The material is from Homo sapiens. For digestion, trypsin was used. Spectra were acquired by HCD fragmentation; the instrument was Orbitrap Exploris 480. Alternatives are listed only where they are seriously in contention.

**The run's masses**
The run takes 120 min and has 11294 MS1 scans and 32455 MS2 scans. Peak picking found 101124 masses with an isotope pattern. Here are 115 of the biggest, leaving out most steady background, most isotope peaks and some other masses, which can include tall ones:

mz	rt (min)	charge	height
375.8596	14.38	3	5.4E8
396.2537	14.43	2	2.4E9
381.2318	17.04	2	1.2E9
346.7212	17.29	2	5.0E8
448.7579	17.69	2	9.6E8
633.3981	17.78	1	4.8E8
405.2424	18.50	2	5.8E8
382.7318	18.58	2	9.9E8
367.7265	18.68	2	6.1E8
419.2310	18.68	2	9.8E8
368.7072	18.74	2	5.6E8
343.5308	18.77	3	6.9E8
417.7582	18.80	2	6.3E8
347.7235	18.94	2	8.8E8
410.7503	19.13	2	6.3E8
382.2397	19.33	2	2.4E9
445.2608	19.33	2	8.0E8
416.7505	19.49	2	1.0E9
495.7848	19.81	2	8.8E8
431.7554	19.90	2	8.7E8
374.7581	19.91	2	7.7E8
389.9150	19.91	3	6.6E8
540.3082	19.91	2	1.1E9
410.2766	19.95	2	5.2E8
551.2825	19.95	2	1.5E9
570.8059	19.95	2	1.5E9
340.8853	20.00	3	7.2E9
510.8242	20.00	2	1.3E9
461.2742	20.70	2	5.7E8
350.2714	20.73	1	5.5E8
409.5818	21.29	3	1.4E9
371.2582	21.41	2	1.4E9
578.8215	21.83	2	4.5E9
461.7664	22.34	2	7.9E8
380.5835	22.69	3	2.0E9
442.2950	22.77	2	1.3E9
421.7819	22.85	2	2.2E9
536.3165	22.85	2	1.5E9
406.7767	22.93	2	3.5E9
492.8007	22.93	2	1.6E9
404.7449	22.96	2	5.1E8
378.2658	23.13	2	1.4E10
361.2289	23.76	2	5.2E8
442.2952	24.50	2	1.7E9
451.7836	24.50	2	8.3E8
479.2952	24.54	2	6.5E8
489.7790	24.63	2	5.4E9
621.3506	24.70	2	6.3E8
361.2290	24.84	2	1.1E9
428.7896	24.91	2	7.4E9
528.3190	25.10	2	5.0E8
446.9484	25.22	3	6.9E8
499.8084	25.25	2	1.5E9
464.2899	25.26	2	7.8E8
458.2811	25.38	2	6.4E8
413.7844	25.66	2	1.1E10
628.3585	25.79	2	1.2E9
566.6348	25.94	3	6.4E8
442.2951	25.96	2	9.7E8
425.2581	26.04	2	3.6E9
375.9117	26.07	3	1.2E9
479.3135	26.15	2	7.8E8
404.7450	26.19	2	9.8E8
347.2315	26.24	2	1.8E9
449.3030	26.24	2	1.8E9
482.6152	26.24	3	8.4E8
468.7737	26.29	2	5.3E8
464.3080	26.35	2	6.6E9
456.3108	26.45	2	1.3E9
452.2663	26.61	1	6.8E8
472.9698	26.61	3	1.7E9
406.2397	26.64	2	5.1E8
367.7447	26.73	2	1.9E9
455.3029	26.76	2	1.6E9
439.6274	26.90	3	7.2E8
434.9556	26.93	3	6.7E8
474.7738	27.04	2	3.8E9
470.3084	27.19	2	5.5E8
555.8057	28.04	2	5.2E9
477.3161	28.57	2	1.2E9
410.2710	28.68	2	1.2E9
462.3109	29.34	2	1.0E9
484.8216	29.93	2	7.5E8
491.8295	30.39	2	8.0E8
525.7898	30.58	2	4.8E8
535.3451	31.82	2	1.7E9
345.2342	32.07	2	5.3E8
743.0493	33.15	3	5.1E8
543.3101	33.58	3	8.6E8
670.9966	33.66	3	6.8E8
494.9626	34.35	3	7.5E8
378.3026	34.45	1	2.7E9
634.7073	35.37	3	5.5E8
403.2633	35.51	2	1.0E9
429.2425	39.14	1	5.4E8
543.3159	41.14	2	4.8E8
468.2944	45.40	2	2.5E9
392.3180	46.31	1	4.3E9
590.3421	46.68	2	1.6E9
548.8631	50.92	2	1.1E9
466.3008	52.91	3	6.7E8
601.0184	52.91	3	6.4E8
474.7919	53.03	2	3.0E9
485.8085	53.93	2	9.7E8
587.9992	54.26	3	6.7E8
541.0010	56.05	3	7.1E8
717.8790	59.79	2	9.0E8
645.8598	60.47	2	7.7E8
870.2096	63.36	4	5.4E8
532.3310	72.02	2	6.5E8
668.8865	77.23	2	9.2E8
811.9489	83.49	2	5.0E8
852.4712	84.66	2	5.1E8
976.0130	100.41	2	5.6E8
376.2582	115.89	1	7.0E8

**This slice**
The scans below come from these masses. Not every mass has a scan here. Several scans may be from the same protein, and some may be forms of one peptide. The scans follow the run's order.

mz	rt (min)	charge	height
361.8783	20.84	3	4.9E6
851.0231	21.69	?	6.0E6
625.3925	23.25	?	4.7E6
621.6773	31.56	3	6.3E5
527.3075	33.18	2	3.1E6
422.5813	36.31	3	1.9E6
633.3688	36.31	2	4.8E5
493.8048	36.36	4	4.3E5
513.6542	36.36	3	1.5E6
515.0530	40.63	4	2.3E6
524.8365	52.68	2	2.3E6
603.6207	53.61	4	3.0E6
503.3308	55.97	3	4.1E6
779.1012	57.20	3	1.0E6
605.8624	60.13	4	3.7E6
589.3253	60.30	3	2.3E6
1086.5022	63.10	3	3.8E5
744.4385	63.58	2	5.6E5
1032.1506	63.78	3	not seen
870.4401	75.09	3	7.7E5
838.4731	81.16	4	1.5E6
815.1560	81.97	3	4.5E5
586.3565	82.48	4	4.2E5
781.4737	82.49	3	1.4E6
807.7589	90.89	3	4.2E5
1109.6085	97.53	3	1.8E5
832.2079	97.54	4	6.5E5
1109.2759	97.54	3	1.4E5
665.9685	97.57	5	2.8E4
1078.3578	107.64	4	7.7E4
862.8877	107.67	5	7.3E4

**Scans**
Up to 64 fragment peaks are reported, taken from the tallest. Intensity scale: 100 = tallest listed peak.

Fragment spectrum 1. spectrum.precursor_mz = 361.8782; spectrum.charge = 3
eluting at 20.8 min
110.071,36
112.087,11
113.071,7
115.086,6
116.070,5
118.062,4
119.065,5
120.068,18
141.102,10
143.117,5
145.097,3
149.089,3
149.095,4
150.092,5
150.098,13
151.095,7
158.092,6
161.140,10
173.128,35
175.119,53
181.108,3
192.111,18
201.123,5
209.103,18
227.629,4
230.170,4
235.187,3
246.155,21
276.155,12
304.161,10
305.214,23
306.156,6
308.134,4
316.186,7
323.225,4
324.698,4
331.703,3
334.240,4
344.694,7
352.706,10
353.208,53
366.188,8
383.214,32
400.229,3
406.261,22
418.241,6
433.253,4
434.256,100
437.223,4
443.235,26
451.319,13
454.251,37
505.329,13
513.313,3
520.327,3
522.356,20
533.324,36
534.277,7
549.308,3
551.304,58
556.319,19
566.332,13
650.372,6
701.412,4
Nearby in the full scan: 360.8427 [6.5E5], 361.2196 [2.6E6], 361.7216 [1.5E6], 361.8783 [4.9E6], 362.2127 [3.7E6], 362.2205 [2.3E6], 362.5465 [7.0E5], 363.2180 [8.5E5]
Identified fragments: 175.119 y1 +R, 246.155 y2 +A, 383.214 y3 +H, 192.111 y3^2, 454.251 y4 +A, 227.629 y4^2, 551.304 y5 +P, 276.155 y5^2, 650.372 y6 +V, 434.256 b1 +[TMTpro]-Q[Deamidated], 533.324 b2 +V, 701.412 b4 +PA, 158.092 y1-NH3, 366.188 y3-NH3, 437.223 y4-NH3, 534.277 y5-NH3, 406.261 a1, 505.329 a2, 181.108 int(AH-CO), 209.103 int(AH), 306.156 int(PAH), 110.071 imm. H, 112.087 imm. R-NH3, 305.214 tag ion
First choice: [TMTpro]-Q[Deamidated]VPAHAR
Certainty: 0.99
Not ruled out: nothing close

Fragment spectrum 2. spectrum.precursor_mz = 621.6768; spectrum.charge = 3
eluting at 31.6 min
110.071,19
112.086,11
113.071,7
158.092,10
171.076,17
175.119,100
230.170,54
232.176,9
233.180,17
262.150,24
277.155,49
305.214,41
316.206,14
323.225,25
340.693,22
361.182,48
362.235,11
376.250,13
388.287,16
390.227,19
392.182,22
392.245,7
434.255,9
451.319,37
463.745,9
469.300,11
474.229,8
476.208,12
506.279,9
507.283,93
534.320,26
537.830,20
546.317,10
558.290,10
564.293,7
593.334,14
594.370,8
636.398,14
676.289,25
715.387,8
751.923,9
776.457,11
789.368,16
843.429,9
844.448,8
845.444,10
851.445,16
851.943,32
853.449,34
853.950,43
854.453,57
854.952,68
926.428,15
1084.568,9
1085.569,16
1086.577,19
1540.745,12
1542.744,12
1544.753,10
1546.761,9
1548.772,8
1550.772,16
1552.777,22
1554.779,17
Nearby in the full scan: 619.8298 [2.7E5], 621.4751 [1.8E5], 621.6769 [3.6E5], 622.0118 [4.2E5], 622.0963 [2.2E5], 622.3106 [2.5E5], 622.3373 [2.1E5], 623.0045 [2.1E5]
Identified fragments: 175.119 y1 +R, 361.182 y3 +AD, 476.208 y4 +D, 676.289 y6 +AE, 789.368 y7 +I, 926.428 y8 +H, 715.387 y10^2 +AK[TMTpro], 434.255 b1 +[TMTpro]-E, 469.300 b3^2 +AK[TMTpro], 537.830 b4^2 +H, 594.370 b5^2 +I, 751.923 b8^2 +AED, 158.092 y1-NH3, 110.071 imm. H, 112.086 imm. R-NH3, 305.214 tag ion
First choice: [TMTpro]-EAK[TMTpro]HIAEDADR
Certainty: 0.99
Not ruled out: nothing close

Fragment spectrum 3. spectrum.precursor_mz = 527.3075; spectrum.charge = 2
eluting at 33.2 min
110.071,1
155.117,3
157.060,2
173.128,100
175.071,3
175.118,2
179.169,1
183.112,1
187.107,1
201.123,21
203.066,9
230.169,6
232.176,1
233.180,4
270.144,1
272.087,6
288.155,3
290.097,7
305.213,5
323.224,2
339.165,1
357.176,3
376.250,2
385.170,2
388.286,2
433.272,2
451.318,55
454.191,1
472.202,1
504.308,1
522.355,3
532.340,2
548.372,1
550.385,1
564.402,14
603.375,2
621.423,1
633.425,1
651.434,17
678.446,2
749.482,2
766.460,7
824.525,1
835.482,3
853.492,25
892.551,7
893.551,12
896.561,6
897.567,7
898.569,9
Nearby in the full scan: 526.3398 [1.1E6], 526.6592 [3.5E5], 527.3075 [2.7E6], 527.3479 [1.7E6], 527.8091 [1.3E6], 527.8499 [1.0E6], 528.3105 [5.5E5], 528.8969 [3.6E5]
Identified fragments: 451.318 y1 +K[TMTpro], 564.402 y2 +I, 651.434 y3 +S, 766.460 y4 +D, 853.492 y5 +S, 201.123 b2 +TV, 288.155 b3 +S, 633.425 y3-H2O, 835.482 y5-H2O, 183.112 b2-H2O, 270.144 b3-H2O, 385.170 b4-H2O, 472.202 b5-H2O, 173.128 a2, 175.071 int(SD-CO), 187.107 int(VS), 203.066 int(SD), 272.087 int(SDS-H2O), 290.097 int(SDS), 305.213 tag ion
First choice: TVSDSIK[TMTpro]
Certainty: 0.99
Not ruled out: nothing close

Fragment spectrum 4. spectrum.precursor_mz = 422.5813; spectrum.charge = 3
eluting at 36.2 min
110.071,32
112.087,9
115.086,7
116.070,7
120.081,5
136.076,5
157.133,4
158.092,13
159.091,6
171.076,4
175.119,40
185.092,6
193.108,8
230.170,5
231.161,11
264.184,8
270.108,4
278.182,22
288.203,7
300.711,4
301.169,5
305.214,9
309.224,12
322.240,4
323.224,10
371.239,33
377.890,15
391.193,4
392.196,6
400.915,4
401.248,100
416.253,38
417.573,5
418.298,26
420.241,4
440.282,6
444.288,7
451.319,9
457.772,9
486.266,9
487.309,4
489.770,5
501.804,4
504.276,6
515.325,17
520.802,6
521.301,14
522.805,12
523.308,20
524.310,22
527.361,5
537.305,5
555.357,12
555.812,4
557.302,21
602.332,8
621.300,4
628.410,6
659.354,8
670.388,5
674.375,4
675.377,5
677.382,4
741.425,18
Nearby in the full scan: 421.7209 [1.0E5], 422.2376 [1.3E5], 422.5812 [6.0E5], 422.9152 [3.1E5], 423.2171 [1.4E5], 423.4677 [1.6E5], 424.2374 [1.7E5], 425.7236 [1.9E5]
Identified fragments: 175.119 y1 +R, 288.203 y2 +L, 621.300 y5 +ADM[Oxidation], 231.161 b1^2 +[TMTpro]-R, 323.224 b3^2 +AI, 416.253 b5^2 +AD, 489.770 b6^2 +M[Oxidation], 158.092 y1-NH3, 371.239 y3-CH4SO, 486.266 y4-CH4SO, 557.302 y5-CH4SO, 670.388 y6-CH4SO, 741.425 y7-CH4SO, 515.325 b2-NH3, 628.410 b3-NH3, 537.305 b7-H2O^2, 401.248 p-CH4SO^3, 112.087 imm. R-NH3, 305.214 tag ion
First choice: [TMTpro]-RAIADM[Oxidation]LR
Certainty: 0.98
Not ruled out: nothing close

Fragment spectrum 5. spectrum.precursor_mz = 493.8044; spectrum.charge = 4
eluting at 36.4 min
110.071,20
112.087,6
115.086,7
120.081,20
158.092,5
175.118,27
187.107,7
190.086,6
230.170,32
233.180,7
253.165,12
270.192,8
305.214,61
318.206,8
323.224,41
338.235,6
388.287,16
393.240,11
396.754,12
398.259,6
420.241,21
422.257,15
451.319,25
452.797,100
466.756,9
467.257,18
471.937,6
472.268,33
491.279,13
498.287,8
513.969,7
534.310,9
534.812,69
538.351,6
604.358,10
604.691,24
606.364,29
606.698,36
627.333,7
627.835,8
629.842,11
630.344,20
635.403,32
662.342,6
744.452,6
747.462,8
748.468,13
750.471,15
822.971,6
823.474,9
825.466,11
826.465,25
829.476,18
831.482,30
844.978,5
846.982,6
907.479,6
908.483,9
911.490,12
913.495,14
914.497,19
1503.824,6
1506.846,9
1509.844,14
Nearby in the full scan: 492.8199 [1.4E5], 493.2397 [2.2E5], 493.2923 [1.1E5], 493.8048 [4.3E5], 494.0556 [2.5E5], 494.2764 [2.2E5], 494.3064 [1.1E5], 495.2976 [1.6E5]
Identified fragments: 451.319 y1 +K[TMTpro], 538.351 y2 +S, 635.403 y3 +P, 318.206 y3^2, 452.797 y5^2 +IR, 534.812 b4^2, 112.087 imm. R-NH3, 305.214 tag ion
First choice: [TMTpro]-K[TMTpro]ESDIRPSK[TMTpro]
Certainty: 0.95
Not ruled out: nothing close

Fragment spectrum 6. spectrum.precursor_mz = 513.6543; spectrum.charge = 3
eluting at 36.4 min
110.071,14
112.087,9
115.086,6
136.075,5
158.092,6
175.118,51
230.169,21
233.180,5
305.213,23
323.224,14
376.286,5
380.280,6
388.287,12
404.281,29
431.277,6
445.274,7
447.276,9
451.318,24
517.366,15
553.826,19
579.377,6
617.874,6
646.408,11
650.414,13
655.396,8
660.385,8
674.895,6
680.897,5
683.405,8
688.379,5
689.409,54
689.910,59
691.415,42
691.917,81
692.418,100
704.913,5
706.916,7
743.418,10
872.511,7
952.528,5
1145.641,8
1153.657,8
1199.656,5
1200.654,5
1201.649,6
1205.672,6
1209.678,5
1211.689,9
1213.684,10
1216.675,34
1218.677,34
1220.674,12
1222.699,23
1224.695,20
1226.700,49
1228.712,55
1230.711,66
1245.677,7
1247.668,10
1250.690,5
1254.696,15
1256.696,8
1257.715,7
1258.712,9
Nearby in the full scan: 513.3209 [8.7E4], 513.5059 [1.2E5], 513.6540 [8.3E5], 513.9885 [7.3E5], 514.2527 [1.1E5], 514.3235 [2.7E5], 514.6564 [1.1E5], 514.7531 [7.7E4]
Identified fragments: 451.318 y1 +K[TMTpro], 579.377 y2 +Q, 650.414 y3 +A, 447.276 y5^2 +SR, 404.281 b1 +[TMTpro]-V, 517.366 b2 +I, 646.408 b3 +E, 445.274 b5^2 +SR, 872.511 b5-NH3, 376.286 a1, 112.087 imm. R-NH3, 305.213 tag ion
First choice: [TMTpro]-VIESRAQK[TMTpro]
Certainty: 0.90
Not ruled out: nothing close

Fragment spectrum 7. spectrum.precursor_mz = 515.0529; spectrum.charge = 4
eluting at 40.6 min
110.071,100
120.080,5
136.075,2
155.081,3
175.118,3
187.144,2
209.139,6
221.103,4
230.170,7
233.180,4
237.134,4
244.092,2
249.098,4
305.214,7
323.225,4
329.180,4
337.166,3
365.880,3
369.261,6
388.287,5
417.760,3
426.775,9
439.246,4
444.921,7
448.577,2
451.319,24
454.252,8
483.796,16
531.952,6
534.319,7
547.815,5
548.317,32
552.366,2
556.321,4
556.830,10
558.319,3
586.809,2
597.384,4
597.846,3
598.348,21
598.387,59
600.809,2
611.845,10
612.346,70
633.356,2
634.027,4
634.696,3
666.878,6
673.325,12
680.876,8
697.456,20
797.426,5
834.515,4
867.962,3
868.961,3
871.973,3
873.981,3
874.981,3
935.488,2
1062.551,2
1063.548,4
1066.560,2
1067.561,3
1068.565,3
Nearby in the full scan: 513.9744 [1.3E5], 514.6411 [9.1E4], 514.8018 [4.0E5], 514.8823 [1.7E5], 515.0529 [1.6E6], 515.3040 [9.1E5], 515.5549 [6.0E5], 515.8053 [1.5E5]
Identified fragments: 451.319 y1 +K[TMTpro], 598.387 y2 +F, 697.456 y3 +V, 834.515 y4 +H, 417.760 y4^2, 369.261 b1^2 +[TMTpro]-K[TMTpro], 426.775 b2^2 +D, 483.796 b3^2 +N, 548.317 b4^2 +E, 612.346 b5^2 +Q, 680.876 b6^2 +H, 454.252 b6^3, 209.139 int(HV-CO), 237.134 int(HV), 244.092 int(NE), 110.071 imm. H, 120.080 imm. F, 305.214 tag ion
First choice: [TMTpro]-K[TMTpro]DNEQHVFK[TMTpro]
Certainty: 0.99
Not ruled out: nothing close

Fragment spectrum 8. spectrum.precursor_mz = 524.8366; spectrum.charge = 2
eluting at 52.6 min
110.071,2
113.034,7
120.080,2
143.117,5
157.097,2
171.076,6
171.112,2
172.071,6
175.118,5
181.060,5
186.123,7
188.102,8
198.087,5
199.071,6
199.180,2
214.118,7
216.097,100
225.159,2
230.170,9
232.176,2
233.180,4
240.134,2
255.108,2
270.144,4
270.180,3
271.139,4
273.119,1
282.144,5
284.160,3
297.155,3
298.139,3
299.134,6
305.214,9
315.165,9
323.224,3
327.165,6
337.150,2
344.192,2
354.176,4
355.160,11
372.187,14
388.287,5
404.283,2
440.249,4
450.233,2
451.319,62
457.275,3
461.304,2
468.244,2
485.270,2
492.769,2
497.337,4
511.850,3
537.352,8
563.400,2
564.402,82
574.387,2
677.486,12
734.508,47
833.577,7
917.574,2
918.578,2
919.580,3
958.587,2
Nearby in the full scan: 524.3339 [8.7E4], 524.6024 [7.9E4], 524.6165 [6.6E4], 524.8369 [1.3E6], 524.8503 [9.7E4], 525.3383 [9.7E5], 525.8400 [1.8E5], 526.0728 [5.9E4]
Identified fragments: 451.319 y1 +K[TMTpro], 564.402 y2 +L, 677.486 y3 +I, 734.508 y4 +G, 833.577 y5 +V, 216.097 b2 +TN, 315.165 b3 +V, 372.187 b4 +G, 485.270 b5 +I, 198.087 b2-H2O, 199.071 b2-NH3, 297.155 b3-H2O, 298.139 b3-NH3, 354.176 b4-H2O, 355.160 b4-NH3, 468.244 b5-NH3, 188.102 a2, 344.192 a4, 457.275 a5, 143.117 int(GI-CO), 157.097 int(VG), 171.112 int(GI), 186.123 int(NV-CO), 214.118 int(NV), 270.180 int(VGI), 271.139 int(NVG), 305.214 tag ion
First choice: TNVGILK[TMTpro]
Certainty: 0.98
Not ruled out: nothing close

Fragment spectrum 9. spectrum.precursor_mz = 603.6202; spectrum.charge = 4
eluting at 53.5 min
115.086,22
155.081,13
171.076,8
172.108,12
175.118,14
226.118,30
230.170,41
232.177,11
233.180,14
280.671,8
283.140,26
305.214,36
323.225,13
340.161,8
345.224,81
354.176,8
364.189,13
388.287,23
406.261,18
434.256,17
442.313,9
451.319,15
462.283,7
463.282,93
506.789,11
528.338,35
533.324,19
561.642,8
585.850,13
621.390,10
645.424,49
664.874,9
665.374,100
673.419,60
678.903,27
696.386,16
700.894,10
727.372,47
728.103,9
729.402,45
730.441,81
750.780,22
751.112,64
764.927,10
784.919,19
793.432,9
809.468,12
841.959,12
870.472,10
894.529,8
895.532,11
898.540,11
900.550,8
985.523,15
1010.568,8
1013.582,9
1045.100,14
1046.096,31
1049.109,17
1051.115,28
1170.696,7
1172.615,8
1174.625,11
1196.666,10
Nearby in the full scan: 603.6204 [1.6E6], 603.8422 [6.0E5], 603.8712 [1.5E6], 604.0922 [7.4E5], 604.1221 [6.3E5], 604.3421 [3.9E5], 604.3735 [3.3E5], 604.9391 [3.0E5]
Identified fragments: 451.319 y1 +K[TMTpro], 442.313 y2^2 +K[TMTpro], 528.338 y4^2 +GD, 1170.696 y5 +N[Deamidated], 585.850 y5^2, 434.256 b1 +[TMTpro]-E, 533.324 b2 +V, 696.386 b3 +Y, 809.468 b4 +I, 621.390 b5^2 +K[TMTpro], 678.903 b6^2 +N[Deamidated], 764.927 b8^2 +GD, 406.261 a1, 305.214 tag ion
First choice: [TMTpro]-EVYIK[TMTpro]N[Deamidated]GDK[TMTpro]K[TMTpro]
Certainty: 0.90
Not ruled out: nothing close

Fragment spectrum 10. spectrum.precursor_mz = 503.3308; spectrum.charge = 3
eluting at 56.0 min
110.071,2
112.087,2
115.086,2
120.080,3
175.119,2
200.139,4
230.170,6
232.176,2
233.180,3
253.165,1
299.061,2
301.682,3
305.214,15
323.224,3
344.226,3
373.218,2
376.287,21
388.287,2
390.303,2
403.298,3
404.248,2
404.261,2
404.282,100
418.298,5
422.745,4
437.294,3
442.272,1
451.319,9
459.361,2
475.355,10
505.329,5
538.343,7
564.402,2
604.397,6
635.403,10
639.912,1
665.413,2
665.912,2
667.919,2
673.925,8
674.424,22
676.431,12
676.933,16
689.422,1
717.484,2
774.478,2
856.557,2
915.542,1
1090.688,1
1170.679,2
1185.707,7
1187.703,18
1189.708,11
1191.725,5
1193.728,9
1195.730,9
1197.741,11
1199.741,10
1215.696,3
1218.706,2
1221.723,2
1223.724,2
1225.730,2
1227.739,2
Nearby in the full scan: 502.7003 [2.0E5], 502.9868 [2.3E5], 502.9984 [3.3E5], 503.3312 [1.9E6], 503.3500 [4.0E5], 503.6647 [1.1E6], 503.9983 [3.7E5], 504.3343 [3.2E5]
Identified fragments: 451.319 y1 +K[TMTpro], 635.403 y3 +PS, 1090.688 y7, 418.298 b1 +[TMTpro]-I, 505.329 b2 +S, 604.397 b3 +V, 717.484 b4 +I, 437.294 b5^2 +R, 774.478 y4-NH3, 856.557 b5-NH3, 390.303 a1, 112.087 imm. R-NH3, 305.214 tag ion
First choice: [TMTpro]-ISVIRPSK[TMTpro]
Certainty: 0.90
Not ruled out: nothing close

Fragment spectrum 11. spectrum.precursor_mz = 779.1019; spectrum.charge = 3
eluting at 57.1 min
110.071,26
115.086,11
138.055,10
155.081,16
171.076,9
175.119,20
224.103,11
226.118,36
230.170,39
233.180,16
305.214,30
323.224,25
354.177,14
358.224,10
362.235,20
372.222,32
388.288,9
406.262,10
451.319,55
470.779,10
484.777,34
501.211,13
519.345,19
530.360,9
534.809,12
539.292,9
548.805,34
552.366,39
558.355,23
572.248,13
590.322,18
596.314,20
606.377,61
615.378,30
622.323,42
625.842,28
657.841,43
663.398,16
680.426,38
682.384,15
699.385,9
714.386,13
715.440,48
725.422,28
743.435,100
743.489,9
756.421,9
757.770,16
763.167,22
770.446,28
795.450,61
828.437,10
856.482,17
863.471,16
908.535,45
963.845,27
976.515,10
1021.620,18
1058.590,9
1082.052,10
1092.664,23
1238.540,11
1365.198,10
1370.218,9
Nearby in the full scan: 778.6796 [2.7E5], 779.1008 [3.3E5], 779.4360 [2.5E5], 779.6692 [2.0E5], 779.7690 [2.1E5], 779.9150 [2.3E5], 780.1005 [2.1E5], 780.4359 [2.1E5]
Identified fragments: 451.319 y1 +K[TMTpro], 552.366 y2 +T, 680.426 y3 +Q, 795.450 y4 +D, 908.535 y5 +L, 1021.620 y6 +L, 1092.664 y7 +A, 406.262 b1 +[TMTpro]-T, 519.345 b2 +L, 606.377 b3 +S, 743.435 b4 +H, 372.222 b4^2, 484.777 b6^2 +PQ, 548.805 b7^2 +Q, 622.323 b8^2 +M[Oxidation], 657.841 b9^2 +A, 714.386 b10^2 +L, 828.437 b12^2 +LD, 663.398 y3-NH3, 725.422 b4-H2O, 715.440 a4, 757.770 p-CH4SO^3, 226.118 int(PQ), 354.177 int(PQQ), 501.211 int(PQQM[Oxidation]), 572.248 int(PQQM[Oxidation]A), 110.071 imm. H, 305.214 tag ion
First choice: [TMTpro]-TLSHPQQM[Oxidation]ALLDQTK[TMTpro]
Certainty: 0.99
Not ruled out: nothing close

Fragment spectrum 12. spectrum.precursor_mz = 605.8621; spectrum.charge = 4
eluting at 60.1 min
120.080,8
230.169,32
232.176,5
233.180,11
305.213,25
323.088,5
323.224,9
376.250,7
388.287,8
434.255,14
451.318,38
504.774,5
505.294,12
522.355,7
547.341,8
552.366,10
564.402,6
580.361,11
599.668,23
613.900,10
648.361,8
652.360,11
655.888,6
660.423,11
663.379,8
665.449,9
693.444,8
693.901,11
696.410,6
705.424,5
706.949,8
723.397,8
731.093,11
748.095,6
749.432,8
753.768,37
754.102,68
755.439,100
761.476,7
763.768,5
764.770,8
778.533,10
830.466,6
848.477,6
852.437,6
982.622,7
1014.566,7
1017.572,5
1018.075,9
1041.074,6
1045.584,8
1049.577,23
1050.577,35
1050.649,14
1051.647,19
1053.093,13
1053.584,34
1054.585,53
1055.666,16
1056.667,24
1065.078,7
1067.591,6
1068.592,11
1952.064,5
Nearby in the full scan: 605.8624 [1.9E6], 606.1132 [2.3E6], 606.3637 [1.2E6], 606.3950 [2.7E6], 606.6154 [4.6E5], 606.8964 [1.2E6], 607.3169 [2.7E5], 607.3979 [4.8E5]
Identified fragments: 451.318 y1 +K[TMTpro], 580.361 y2 +E, 693.444 y3 +L, 613.900 y5^2 +TK[TMTpro], 706.949 y7^2 +SV, 376.250 b1 +[TMTpro]-A, 505.294 b2 +E, 652.360 b3 +F, 723.397 b4 +A, 852.437 b5 +E, 504.774 b6^2 +R, 120.080 imm. F, 305.213 tag ion
First choice: [TMTpro]-AEFAERSVTK[TMTpro]LEK[TMTpro]
Certainty: 0.99
Not ruled out: nothing close

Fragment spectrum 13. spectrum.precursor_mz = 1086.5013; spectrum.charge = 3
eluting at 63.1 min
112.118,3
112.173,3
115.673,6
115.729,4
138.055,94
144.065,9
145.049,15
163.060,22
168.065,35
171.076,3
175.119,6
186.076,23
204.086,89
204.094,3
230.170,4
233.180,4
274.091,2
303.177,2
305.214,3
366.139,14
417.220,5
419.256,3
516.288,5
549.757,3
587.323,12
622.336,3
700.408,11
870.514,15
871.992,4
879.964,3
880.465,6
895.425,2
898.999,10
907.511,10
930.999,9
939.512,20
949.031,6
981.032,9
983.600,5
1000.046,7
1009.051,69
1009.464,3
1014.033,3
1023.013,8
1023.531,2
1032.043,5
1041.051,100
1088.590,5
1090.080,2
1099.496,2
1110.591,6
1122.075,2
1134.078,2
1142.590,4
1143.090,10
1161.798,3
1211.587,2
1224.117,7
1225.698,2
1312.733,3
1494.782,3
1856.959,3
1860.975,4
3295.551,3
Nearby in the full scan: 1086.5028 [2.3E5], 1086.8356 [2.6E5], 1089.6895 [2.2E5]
Identified fragments: 175.119 y1 +R, 303.177 y2 +Q, 417.220 y3 +N, 516.288 y4 +V, 587.323 y5 +A, 700.408 y6 +L, 870.514 y8 +GL, 983.600 y9 +L, 1225.698 y11 +NQ, 1312.733 y12 +S, 419.256 b1 +[TMTpro]-N, 895.425 b5, 138.055 oxonium HexNAc fragment, 144.065 oxonium HexNAc fragment, 168.065 oxonium HexNAc-2H2O, 186.076 oxonium HexNAc-H2O, 204.086 oxonium HexNAc, 366.139 oxonium HexHexNAc, 939.512 Y0^2, 1041.051 Y1^2, 1142.590 Y2^2, 305.214 tag ion, 1143.090 Y2^2 isotope
First choice: [TMTpro]-N[Glycan:HexNAc2Hex6]M[Oxidation]SNQLGLLAVNQR isolated at M+1
Certainty: 0.90
Not ruled out: nothing close

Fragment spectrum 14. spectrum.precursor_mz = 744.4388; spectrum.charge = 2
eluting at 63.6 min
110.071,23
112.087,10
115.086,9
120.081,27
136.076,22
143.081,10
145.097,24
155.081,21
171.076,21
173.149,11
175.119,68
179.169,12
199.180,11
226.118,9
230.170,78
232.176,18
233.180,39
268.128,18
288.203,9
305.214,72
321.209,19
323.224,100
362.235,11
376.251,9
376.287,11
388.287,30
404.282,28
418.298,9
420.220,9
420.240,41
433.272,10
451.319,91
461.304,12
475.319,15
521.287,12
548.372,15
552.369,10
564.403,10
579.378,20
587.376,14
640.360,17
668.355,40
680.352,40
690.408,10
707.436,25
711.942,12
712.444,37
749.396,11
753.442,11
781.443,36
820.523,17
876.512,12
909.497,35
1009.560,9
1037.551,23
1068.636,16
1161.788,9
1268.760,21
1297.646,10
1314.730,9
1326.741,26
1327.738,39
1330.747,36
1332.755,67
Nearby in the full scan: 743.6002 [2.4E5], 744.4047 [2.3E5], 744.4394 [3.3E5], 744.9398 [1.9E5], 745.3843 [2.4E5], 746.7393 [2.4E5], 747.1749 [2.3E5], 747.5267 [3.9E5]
Identified fragments: 451.319 y1 +K[TMTpro], 579.378 y2 +Q, 707.436 y3 +Q, 820.523 y4 +L, 1068.636 y6 +TF, 420.240 b1 +[TMTpro]-D, 521.287 b2 +T, 668.355 b3 +F, 781.443 b4 +L, 909.497 b5 +Q, 1037.551 b6 +Q, 690.408 y3-NH3, 640.360 a3, 753.442 a4, 1009.560 a6, 120.081 imm. F, 305.214 tag ion
First choice: [TMTpro]-DTFLQQK[TMTpro]
Certainty: 0.99
Not ruled out: nothing close

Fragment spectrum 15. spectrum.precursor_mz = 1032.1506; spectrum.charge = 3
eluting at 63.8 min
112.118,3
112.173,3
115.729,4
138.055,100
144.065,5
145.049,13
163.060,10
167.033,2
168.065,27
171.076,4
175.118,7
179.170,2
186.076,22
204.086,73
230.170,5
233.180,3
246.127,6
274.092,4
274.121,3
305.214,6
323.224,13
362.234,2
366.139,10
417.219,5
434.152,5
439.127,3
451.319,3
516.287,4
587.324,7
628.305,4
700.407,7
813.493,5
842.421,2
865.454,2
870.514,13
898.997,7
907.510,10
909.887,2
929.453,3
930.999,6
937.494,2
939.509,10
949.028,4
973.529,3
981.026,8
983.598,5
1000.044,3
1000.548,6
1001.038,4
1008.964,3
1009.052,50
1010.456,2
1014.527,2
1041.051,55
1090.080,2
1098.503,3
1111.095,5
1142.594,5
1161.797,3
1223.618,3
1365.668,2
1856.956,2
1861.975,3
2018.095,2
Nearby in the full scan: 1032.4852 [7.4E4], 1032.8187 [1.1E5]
Identified fragments: 175.118 y1 +R, 417.219 y3 +NQ, 516.287 y4 +V, 587.324 y5 +A, 700.407 y6 +L, 813.493 y7 +L, 870.514 y8 +G, 983.598 y9 +L, 138.055 oxonium HexNAc fragment, 144.065 oxonium HexNAc fragment, 168.065 oxonium HexNAc-2H2O, 186.076 oxonium HexNAc-H2O, 204.086 oxonium HexNAc, 366.139 oxonium HexHexNAc, 939.509 Y0^2, 1041.051 Y1^2, 1142.594 Y2^2, 1223.618 Y3^2, 305.214 tag ion
First choice: [TMTpro]-N[Glycan:HexNAc2Hex5]M[Oxidation]SNQLGLLAVNQR
Certainty: 0.90
Not ruled out: nothing close

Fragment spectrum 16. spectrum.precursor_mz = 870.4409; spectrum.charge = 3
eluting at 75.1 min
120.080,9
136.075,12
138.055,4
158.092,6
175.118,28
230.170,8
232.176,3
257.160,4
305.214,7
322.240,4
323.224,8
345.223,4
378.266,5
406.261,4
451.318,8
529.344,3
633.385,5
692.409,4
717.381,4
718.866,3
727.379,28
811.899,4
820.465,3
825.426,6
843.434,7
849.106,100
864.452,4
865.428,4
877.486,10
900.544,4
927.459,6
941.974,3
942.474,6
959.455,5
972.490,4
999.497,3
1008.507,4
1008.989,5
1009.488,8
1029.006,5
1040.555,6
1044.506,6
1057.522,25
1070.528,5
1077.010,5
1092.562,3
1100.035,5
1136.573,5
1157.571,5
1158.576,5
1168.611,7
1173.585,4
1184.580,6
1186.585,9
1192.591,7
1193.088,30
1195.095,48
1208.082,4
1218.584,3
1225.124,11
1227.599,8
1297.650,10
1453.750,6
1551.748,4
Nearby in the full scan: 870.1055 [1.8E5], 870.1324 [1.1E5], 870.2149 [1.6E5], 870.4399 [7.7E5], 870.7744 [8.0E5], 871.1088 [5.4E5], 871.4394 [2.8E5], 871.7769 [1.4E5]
Identified fragments: 175.118 y1 +R, 345.223 y3 +AV, 529.344 y5 +AL, 692.409 y6 +Y, 820.465 y7 +Q, 877.486 y8 +G, 1040.555 y9 +Y, 1168.611 y10 +Q, 1297.650 y11 +E, 1453.750 y12 +R, 727.379 y12^2, 1029.006 y17^2, 406.261 b1 +[TMTpro]-T, 959.455 b13^2, 158.092 y1-NH3, 257.160 y2-NH3, 718.866 y12-NH3^2, 717.381 b4-CH4SO, 864.452 b5-CH4SO, 1092.562 b7-CH4SO, 1551.748 b10-H2O, 378.266 a1, 849.106 p-CH4SO^3, 120.080 imm. F, 136.075 imm. Y, 305.214 tag ion
First choice: [TMTpro]-TM[Oxidation]NNFLDREQYGQYALAVR
Certainty: 0.99
Not ruled out: nothing close

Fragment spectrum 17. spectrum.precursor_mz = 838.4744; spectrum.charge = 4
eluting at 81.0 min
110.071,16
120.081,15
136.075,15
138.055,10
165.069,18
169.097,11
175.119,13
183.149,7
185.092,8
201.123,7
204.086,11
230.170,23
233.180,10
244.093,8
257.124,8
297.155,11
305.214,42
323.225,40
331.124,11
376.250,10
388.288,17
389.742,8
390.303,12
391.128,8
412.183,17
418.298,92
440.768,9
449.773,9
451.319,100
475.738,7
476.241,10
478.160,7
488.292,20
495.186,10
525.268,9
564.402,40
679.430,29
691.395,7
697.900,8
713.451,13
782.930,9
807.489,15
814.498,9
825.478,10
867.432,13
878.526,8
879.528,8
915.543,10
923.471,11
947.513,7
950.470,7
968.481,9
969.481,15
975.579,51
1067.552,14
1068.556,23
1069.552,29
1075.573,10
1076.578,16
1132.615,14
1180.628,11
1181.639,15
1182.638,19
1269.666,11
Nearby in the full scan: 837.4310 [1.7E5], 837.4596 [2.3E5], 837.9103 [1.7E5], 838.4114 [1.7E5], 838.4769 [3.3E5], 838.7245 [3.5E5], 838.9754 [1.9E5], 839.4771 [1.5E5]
Identified fragments: 451.319 y1 +K[TMTpro], 564.402 y2 +I, 679.430 y3 +D, 807.489 y4 +Q, 878.526 y5 +A, 975.579 y6 +P, 488.292 y6^2, 418.298 b1 +[TMTpro]-L, 713.451 b4 +PPT, 814.498 b5 +T, 915.543 b6 +T, 1075.573 b7 +C[Carbamidomethyl], 390.303 a1, 297.155 int(PAQ), 412.183 int(PAQD), 525.268 int(PAQDI), 691.395 int(K[TMTpro]EE), 305.214 tag ion, 879.528 y5 isotope
First choice: [TMTpro]-LPPTTTC[Carbamidomethyl]QQQK[TMTpro]EELLPAQDIK[TMTpro]
Certainty: 0.99
Not ruled out: nothing close

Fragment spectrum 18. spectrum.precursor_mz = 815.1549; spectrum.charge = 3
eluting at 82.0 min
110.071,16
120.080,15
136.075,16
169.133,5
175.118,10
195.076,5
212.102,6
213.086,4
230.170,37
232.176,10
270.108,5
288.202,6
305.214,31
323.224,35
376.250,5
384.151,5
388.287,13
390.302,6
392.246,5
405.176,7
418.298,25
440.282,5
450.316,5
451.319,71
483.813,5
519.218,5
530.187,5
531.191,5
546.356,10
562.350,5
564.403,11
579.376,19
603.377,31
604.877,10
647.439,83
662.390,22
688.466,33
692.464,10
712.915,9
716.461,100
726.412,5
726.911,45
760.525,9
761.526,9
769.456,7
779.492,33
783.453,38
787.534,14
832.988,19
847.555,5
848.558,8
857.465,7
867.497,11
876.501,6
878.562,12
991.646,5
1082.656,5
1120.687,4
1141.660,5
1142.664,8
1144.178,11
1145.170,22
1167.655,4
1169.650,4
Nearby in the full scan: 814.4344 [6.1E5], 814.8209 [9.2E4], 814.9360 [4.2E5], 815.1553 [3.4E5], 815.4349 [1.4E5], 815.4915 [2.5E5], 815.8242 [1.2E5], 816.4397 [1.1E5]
Identified fragments: 451.319 y1 +K[TMTpro], 579.376 y2 +Q, 692.464 y3 +L, 779.492 y4 +S, 878.562 y5 +V, 991.646 y6 +L, 1120.687 y7 +E, 392.246 b1 +[TMTpro]-S, 604.877 b5^2, 662.390 b6^2 +D, 726.911 b7^2 +E, 783.453 b8^2 +L, 832.988 b9^2 +V, 876.501 b10^2 +S, 562.350 y2-NH3, 867.497 b10-H2O^2, 305.214 tag ion
First choice: [TMTpro]-SK[TMTpro]QLE[Methyl]DELVSLQK[TMTpro]
Certainty: 0.65
Not ruled out: [TMTpro]-SK[TMTpro]QLED[Methyl]ELVSLQK[TMTpro] (prob. 0.05); something else (prob. 0.30)
Positional isomers that this scan does not fully resolve.

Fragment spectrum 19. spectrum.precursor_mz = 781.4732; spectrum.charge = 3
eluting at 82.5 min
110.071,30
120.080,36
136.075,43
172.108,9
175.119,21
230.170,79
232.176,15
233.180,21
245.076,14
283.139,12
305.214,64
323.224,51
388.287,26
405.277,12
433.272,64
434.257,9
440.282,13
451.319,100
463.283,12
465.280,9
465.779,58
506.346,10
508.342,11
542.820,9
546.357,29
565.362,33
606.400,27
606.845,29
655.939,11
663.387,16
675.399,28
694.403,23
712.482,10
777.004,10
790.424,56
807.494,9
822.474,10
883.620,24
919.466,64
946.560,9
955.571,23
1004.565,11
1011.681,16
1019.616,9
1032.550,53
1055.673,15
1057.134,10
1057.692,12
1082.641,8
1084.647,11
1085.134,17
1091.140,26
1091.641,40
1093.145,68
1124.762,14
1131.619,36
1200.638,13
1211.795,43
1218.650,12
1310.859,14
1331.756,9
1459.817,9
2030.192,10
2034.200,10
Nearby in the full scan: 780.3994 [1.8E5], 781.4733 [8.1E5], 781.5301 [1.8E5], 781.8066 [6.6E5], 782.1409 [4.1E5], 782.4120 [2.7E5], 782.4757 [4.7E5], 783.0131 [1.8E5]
Identified fragments: 451.319 y1 +K[TMTpro], 883.620 y2 +K[TMTpro], 1011.681 y3 +Q, 506.346 y3^2, 1124.762 y4 +L, 1211.795 y5 +S, 606.400 y5^2, 1310.859 y6 +V, 655.939 y6^2, 712.482 y7^2 +L, 777.004 y8^2 +E, 955.571 y11^2 +LED, 433.272 b1 +[TMTpro]-Q, 546.357 b2 +L, 675.399 b3 +E, 790.424 b4 +D, 919.466 b5 +E, 1032.550 b6 +L, 1131.619 b7 +V, 1218.650 b8 +S, 946.560 b11^2 +LQK[TMTpro], 1200.638 b8-H2O, 405.277 a1, 245.076 int(ED), 305.214 tag ion
First choice: [TMTpro]-QLEDELVSLQK[TMTpro]K[TMTpro]
Certainty: 0.99
Not ruled out: nothing close

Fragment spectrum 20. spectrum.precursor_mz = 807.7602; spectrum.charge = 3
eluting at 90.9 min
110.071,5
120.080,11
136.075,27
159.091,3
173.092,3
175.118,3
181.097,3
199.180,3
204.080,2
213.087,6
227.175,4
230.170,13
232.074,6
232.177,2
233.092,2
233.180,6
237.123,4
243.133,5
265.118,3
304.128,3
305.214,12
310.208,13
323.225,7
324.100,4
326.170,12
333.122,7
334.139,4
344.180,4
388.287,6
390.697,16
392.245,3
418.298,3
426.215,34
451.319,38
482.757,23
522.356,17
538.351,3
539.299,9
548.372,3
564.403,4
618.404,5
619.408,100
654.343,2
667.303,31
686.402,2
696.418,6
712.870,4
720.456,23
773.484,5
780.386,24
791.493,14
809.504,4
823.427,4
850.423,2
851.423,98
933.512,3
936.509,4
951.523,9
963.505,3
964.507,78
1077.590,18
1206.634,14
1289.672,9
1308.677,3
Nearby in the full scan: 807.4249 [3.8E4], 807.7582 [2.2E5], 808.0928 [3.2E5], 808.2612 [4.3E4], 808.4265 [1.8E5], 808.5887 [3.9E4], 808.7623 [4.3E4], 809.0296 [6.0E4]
Identified fragments: 451.319 y1 +K[TMTpro], 522.356 y2 +A, 619.408 y3 +P, 310.208 y3^2, 720.456 y4 +T, 791.493 y5 +A, 951.523 y6 +C[Carbamidomethyl], 392.245 b1 +[TMTpro]-S, 667.303 b3 +C[Carbamidomethyl]D, 780.386 b4 +L, 851.423 b5 +A, 964.507 b6 +L, 1077.590 b7 +L, 1206.634 b8 +E, 773.484 y5-H2O, 933.512 y6-H2O, 1289.672 b9-H2O, 823.427 a5, 936.509 a6, 173.092 int(AT), 199.180 int(LL-CO), 204.080 int(C[Carbamidomethyl]A-CO), 227.175 int(LL), 232.074 int(C[Carbamidomethyl]A), 237.123 int(TY-CO), 243.133 int(LE), 265.118 int(TY), 324.100 int(YC[Carbamidomethyl]), 326.170 int(LET-H2O), 333.122 int(C[Carbamidomethyl]AT), 344.180 int(LET), 136.075 imm. Y, 305.214 tag ion
First choice: [TMTpro]-SC[Carbamidomethyl]DLALLETYC[Carbamidomethyl]ATPAK[TMTpro]
Certainty: 0.99
Not ruled out: nothing close

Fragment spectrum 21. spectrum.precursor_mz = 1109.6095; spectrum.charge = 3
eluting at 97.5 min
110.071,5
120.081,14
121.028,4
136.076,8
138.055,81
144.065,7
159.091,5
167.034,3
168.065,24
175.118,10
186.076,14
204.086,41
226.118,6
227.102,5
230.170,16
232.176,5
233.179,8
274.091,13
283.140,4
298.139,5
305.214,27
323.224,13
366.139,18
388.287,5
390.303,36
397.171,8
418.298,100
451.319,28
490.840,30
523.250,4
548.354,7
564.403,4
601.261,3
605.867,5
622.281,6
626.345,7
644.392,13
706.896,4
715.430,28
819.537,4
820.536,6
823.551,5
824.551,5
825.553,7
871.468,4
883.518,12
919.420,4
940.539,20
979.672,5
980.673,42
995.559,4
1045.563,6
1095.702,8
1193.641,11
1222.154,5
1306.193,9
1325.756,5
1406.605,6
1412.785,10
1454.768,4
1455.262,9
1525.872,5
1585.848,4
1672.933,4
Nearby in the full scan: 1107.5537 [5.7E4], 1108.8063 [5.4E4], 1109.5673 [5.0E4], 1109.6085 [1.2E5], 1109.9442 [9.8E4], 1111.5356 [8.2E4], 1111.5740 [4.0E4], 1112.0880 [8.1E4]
Identified fragments: 451.319 y1 +K[TMTpro], 980.673 y3 +PK[TMTpro], 490.840 y3^2, 1095.702 y4 +D, 548.354 y4^2, 605.867 y5^2 +D, 1325.756 y6 +D, 1412.785 y7 +S, 706.896 y7^2, 1525.872 y8 +L, 1672.933 y9 +F, 995.559 y12^2 +FGL, 1193.641 y16^2, 1222.154 y17^2 +G, 1306.193 y19^2 +PA, 1454.768 y22^2 +PEA, 418.298 b1 +[TMTpro]-I, 644.392 b3 +PE, 715.430 b4 +A, 883.518 b6 +PA, 940.539 b7 +G, 390.303 a1, 226.118 int(PAG), 227.102 int(PE), 298.139 int(PEA), 397.171 int(PPSD), 523.250 int(PEAPAG), 601.261 int(PPSDFG), 120.081 imm. F, 305.214 tag ion, 1455.262 y22^2 isotope
First choice: [TMTpro]-IPEAPAGPPSDFGLFLSDDDPK[TMTpro]K[TMTpro] isolated at M+1
Certainty: 0.99
Not ruled out: nothing close

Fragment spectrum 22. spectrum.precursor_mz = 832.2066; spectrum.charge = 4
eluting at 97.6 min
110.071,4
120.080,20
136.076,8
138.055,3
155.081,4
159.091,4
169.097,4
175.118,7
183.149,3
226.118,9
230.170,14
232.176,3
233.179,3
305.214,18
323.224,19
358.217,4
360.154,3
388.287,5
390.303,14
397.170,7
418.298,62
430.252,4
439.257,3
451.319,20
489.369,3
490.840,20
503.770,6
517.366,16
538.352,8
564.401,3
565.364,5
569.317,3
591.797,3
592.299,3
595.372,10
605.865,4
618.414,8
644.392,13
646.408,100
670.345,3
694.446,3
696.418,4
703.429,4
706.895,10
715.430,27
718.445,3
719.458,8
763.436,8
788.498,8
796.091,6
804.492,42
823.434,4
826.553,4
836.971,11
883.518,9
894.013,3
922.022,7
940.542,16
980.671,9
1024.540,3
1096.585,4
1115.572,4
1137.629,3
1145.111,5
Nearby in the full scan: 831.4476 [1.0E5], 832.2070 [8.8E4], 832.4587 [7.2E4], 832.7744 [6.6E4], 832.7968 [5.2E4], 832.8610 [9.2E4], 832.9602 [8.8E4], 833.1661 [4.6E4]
Identified fragments: 451.319 y1 +K[TMTpro], 980.671 y3 +PK[TMTpro], 490.840 y3^2, 605.865 y5^2 +DD, 706.895 y7^2 +SD, 763.436 y8^2 +L, 836.971 y9^2 +F, 922.022 y11^2 +GL, 1096.585 y14^2 +SDF, 1145.111 y15^2 +P, 796.091 y16^3 +P, 418.298 b1 +[TMTpro]-I, 644.392 b3 +PE, 715.430 b4 +A, 883.518 b6 +PA, 940.542 b7 +G, 390.303 a1, 155.081 int(GP), 169.097 int(AP), 226.118 int(PAG), 397.170 int(PPSD), 120.080 imm. F, 305.214 tag ion
First choice: [TMTpro]-IPEAPAGPPSDFGLFLSDDDPK[TMTpro]K[TMTpro]
Certainty: 0.99
Not ruled out: nothing close

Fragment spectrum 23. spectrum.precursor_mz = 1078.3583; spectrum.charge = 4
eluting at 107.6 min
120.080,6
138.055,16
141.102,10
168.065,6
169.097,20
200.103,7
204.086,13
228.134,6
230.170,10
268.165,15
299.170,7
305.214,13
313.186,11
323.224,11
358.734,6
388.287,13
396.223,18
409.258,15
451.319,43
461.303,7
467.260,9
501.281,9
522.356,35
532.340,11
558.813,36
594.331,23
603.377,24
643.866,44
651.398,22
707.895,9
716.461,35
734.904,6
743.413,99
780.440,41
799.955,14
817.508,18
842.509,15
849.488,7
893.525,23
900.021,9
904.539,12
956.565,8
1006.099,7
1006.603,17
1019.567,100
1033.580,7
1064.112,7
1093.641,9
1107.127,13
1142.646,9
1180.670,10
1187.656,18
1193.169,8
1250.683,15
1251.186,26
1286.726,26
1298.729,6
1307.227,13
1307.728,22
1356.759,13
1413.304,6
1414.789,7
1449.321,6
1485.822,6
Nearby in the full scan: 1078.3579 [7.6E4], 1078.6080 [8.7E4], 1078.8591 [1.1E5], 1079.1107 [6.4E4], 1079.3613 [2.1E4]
Identified fragments: 451.319 y1 +K[TMTpro], 522.356 y2 +A, 651.398 y3 +E, 780.440 y4 +E, 893.525 y5 +I, 1006.603 y6 +L, 1093.641 y7 +S, 1180.670 y8 +S, 842.509 y10^2 +K[TMTpro]A, 900.021 y11^2 +D, 956.565 y12^2 +L, 1006.099 y13^2 +V, 1107.127 y15^2 +SD, 1142.646 y16^2 +A, 1193.169 y17^2 +T, 1250.683 y18^2 +D, 1307.227 y19^2 +L, 1356.759 y20^2 +V, 1413.304 y21^2 +I, 461.303 b2 +[TMTpro]-GV, 532.340 b3 +A, 603.377 b4 +A, 716.461 b5 +L, 817.508 b6 +T, 904.539 b7 +S, 1019.567 b8 +D, 1187.656 b10 +PA, 1286.726 b11 +V, 1414.789 b12 +Q, 1485.822 b13 +A, 141.102 int(PA-CO), 169.097 int(PA), 200.103 int(QA), 228.134 int(VQ), 268.165 int(PAV), 299.170 int(AVQ), 313.186 int(QAI), 396.223 int(PAVQ), 467.260 int(PAVQA), 305.214 tag ion, 1251.186 y18^2 isotope, 1307.728 y19^2 isotope
First choice: [TMTpro]-GVAALTSDPAVQAIVLDTASDVLDK[TMTpro]ASSLIEEAK[TMTpro]
Certainty: 0.99
Not ruled out: nothing close

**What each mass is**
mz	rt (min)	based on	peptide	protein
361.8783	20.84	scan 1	[TMTpro]-Q[Deamidated]VPAHAR	CFB
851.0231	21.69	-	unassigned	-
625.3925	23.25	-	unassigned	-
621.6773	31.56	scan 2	[TMTpro]-EAK[TMTpro]HIAEDADR	TPM1
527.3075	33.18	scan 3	TVSDSIK[TMTpro]	TLN1 (or a close relative)
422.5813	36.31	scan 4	[TMTpro]-RAIADM[Oxidation]LR	TLN1
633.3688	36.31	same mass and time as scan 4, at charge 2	[TMTpro]-RAIADM[Oxidation]LR	TLN1
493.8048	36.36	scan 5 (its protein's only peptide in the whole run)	[TMTpro]-K[TMTpro]ESDIRPSK[TMTpro]	MICAL2 (rests on one peptide)
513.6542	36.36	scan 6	[TMTpro]-VIESRAQK[TMTpro]	TPM1
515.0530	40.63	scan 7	[TMTpro]-K[TMTpro]DNEQHVFK[TMTpro]	CFB
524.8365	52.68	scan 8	TNVGILK[TMTpro]	DSG1, a contaminant
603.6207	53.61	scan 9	[TMTpro]-EVYIK[TMTpro]N[Deamidated]GDK[TMTpro]K[TMTpro]	CFB
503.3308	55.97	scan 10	[TMTpro]-ISVIRPSK[TMTpro]	CFB
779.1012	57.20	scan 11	[TMTpro]-TLSHPQQM[Oxidation]ALLDQTK[TMTpro]	TLN1
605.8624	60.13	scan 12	[TMTpro]-AEFAERSVTK[TMTpro]LEK[TMTpro]	TPM1
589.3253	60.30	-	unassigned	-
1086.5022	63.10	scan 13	[TMTpro]-N[Glycan:HexNAc2Hex6]M[Oxidation]SNQLGLLAVNQR isolated at M+1	MPO
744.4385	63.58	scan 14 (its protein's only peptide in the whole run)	[TMTpro]-DTFLQQK[TMTpro]	WASHC4 (rests on one peptide)
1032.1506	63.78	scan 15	[TMTpro]-N[Glycan:HexNAc2Hex5]M[Oxidation]SNQLGLLAVNQR	MPO
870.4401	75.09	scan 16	[TMTpro]-TM[Oxidation]NNFLDREQYGQYALAVR	DSG1, a contaminant
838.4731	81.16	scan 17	[TMTpro]-LPPTTTC[Carbamidomethyl]QQQK[TMTpro]EELLPAQDIK[TMTpro]	CFB
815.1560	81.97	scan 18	[TMTpro]-SK[TMTpro]QLE[Methyl]DELVSLQK[TMTpro] (uncertain)	TPM1, if the peptide is right
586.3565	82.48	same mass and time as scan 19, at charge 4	[TMTpro]-QLEDELVSLQK[TMTpro]K[TMTpro]	TPM1
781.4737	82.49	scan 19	[TMTpro]-QLEDELVSLQK[TMTpro]K[TMTpro]	TPM1
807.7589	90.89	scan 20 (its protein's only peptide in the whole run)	[TMTpro]-SC[Carbamidomethyl]DLALLETYC[Carbamidomethyl]ATPAK[TMTpro]	IGF2 (rests on one peptide)
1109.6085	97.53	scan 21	[TMTpro]-IPEAPAGPPSDFGLFLSDDDPK[TMTpro]K[TMTpro] isolated at M+1	TLN1
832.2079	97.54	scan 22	[TMTpro]-IPEAPAGPPSDFGLFLSDDDPK[TMTpro]K[TMTpro]	TLN1
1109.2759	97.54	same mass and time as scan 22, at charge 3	[TMTpro]-IPEAPAGPPSDFGLFLSDDDPK[TMTpro]K[TMTpro]	TLN1
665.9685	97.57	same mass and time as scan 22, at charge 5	[TMTpro]-IPEAPAGPPSDFGLFLSDDDPK[TMTpro]K[TMTpro]	TLN1
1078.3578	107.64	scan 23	[TMTpro]-GVAALTSDPAVQAIVLDTASDVLDK[TMTpro]ASSLIEEAK[TMTpro]	TLN1
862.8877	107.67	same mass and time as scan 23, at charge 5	[TMTpro]-GVAALTSDPAVQAIVLDTASDVLDK[TMTpro]ASSLIEEAK[TMTpro]	TLN1

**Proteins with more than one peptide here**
- Scans 1, 7, 9, 10 and 17: 5 peptides of Complement factor B (CFB, P00751). These scans cover residues 446-454, 499-506, 609-629, 644-653 and 733-739 of its 764 residues.
- Scans 2, 6, 12 and 19: 4 peptides of Tropomyosin alpha-1 chain (TPM1, P09493). These scans cover residues 38-49, 129-136, 150-160 and 239-251 of its 284 residues. Scan 18 may belong here too.
- Scans 3, 4, 11, 21, 22 and 23: 5 peptides of Talin-1 (TLN1, Q9Y490). These scans cover residues 36-58, 1137-1170, 1639-1645, 1752-1766 and 2210-2217 of its 2541 residues. 1 of the peptides could also come from a close relative.
- Scans 8 and 16: 2 peptides of Desmoglein-1 (DSG1, Q02413), a common contaminant. These scans cover residues 220-238 and 326-332 of its 1049 residues.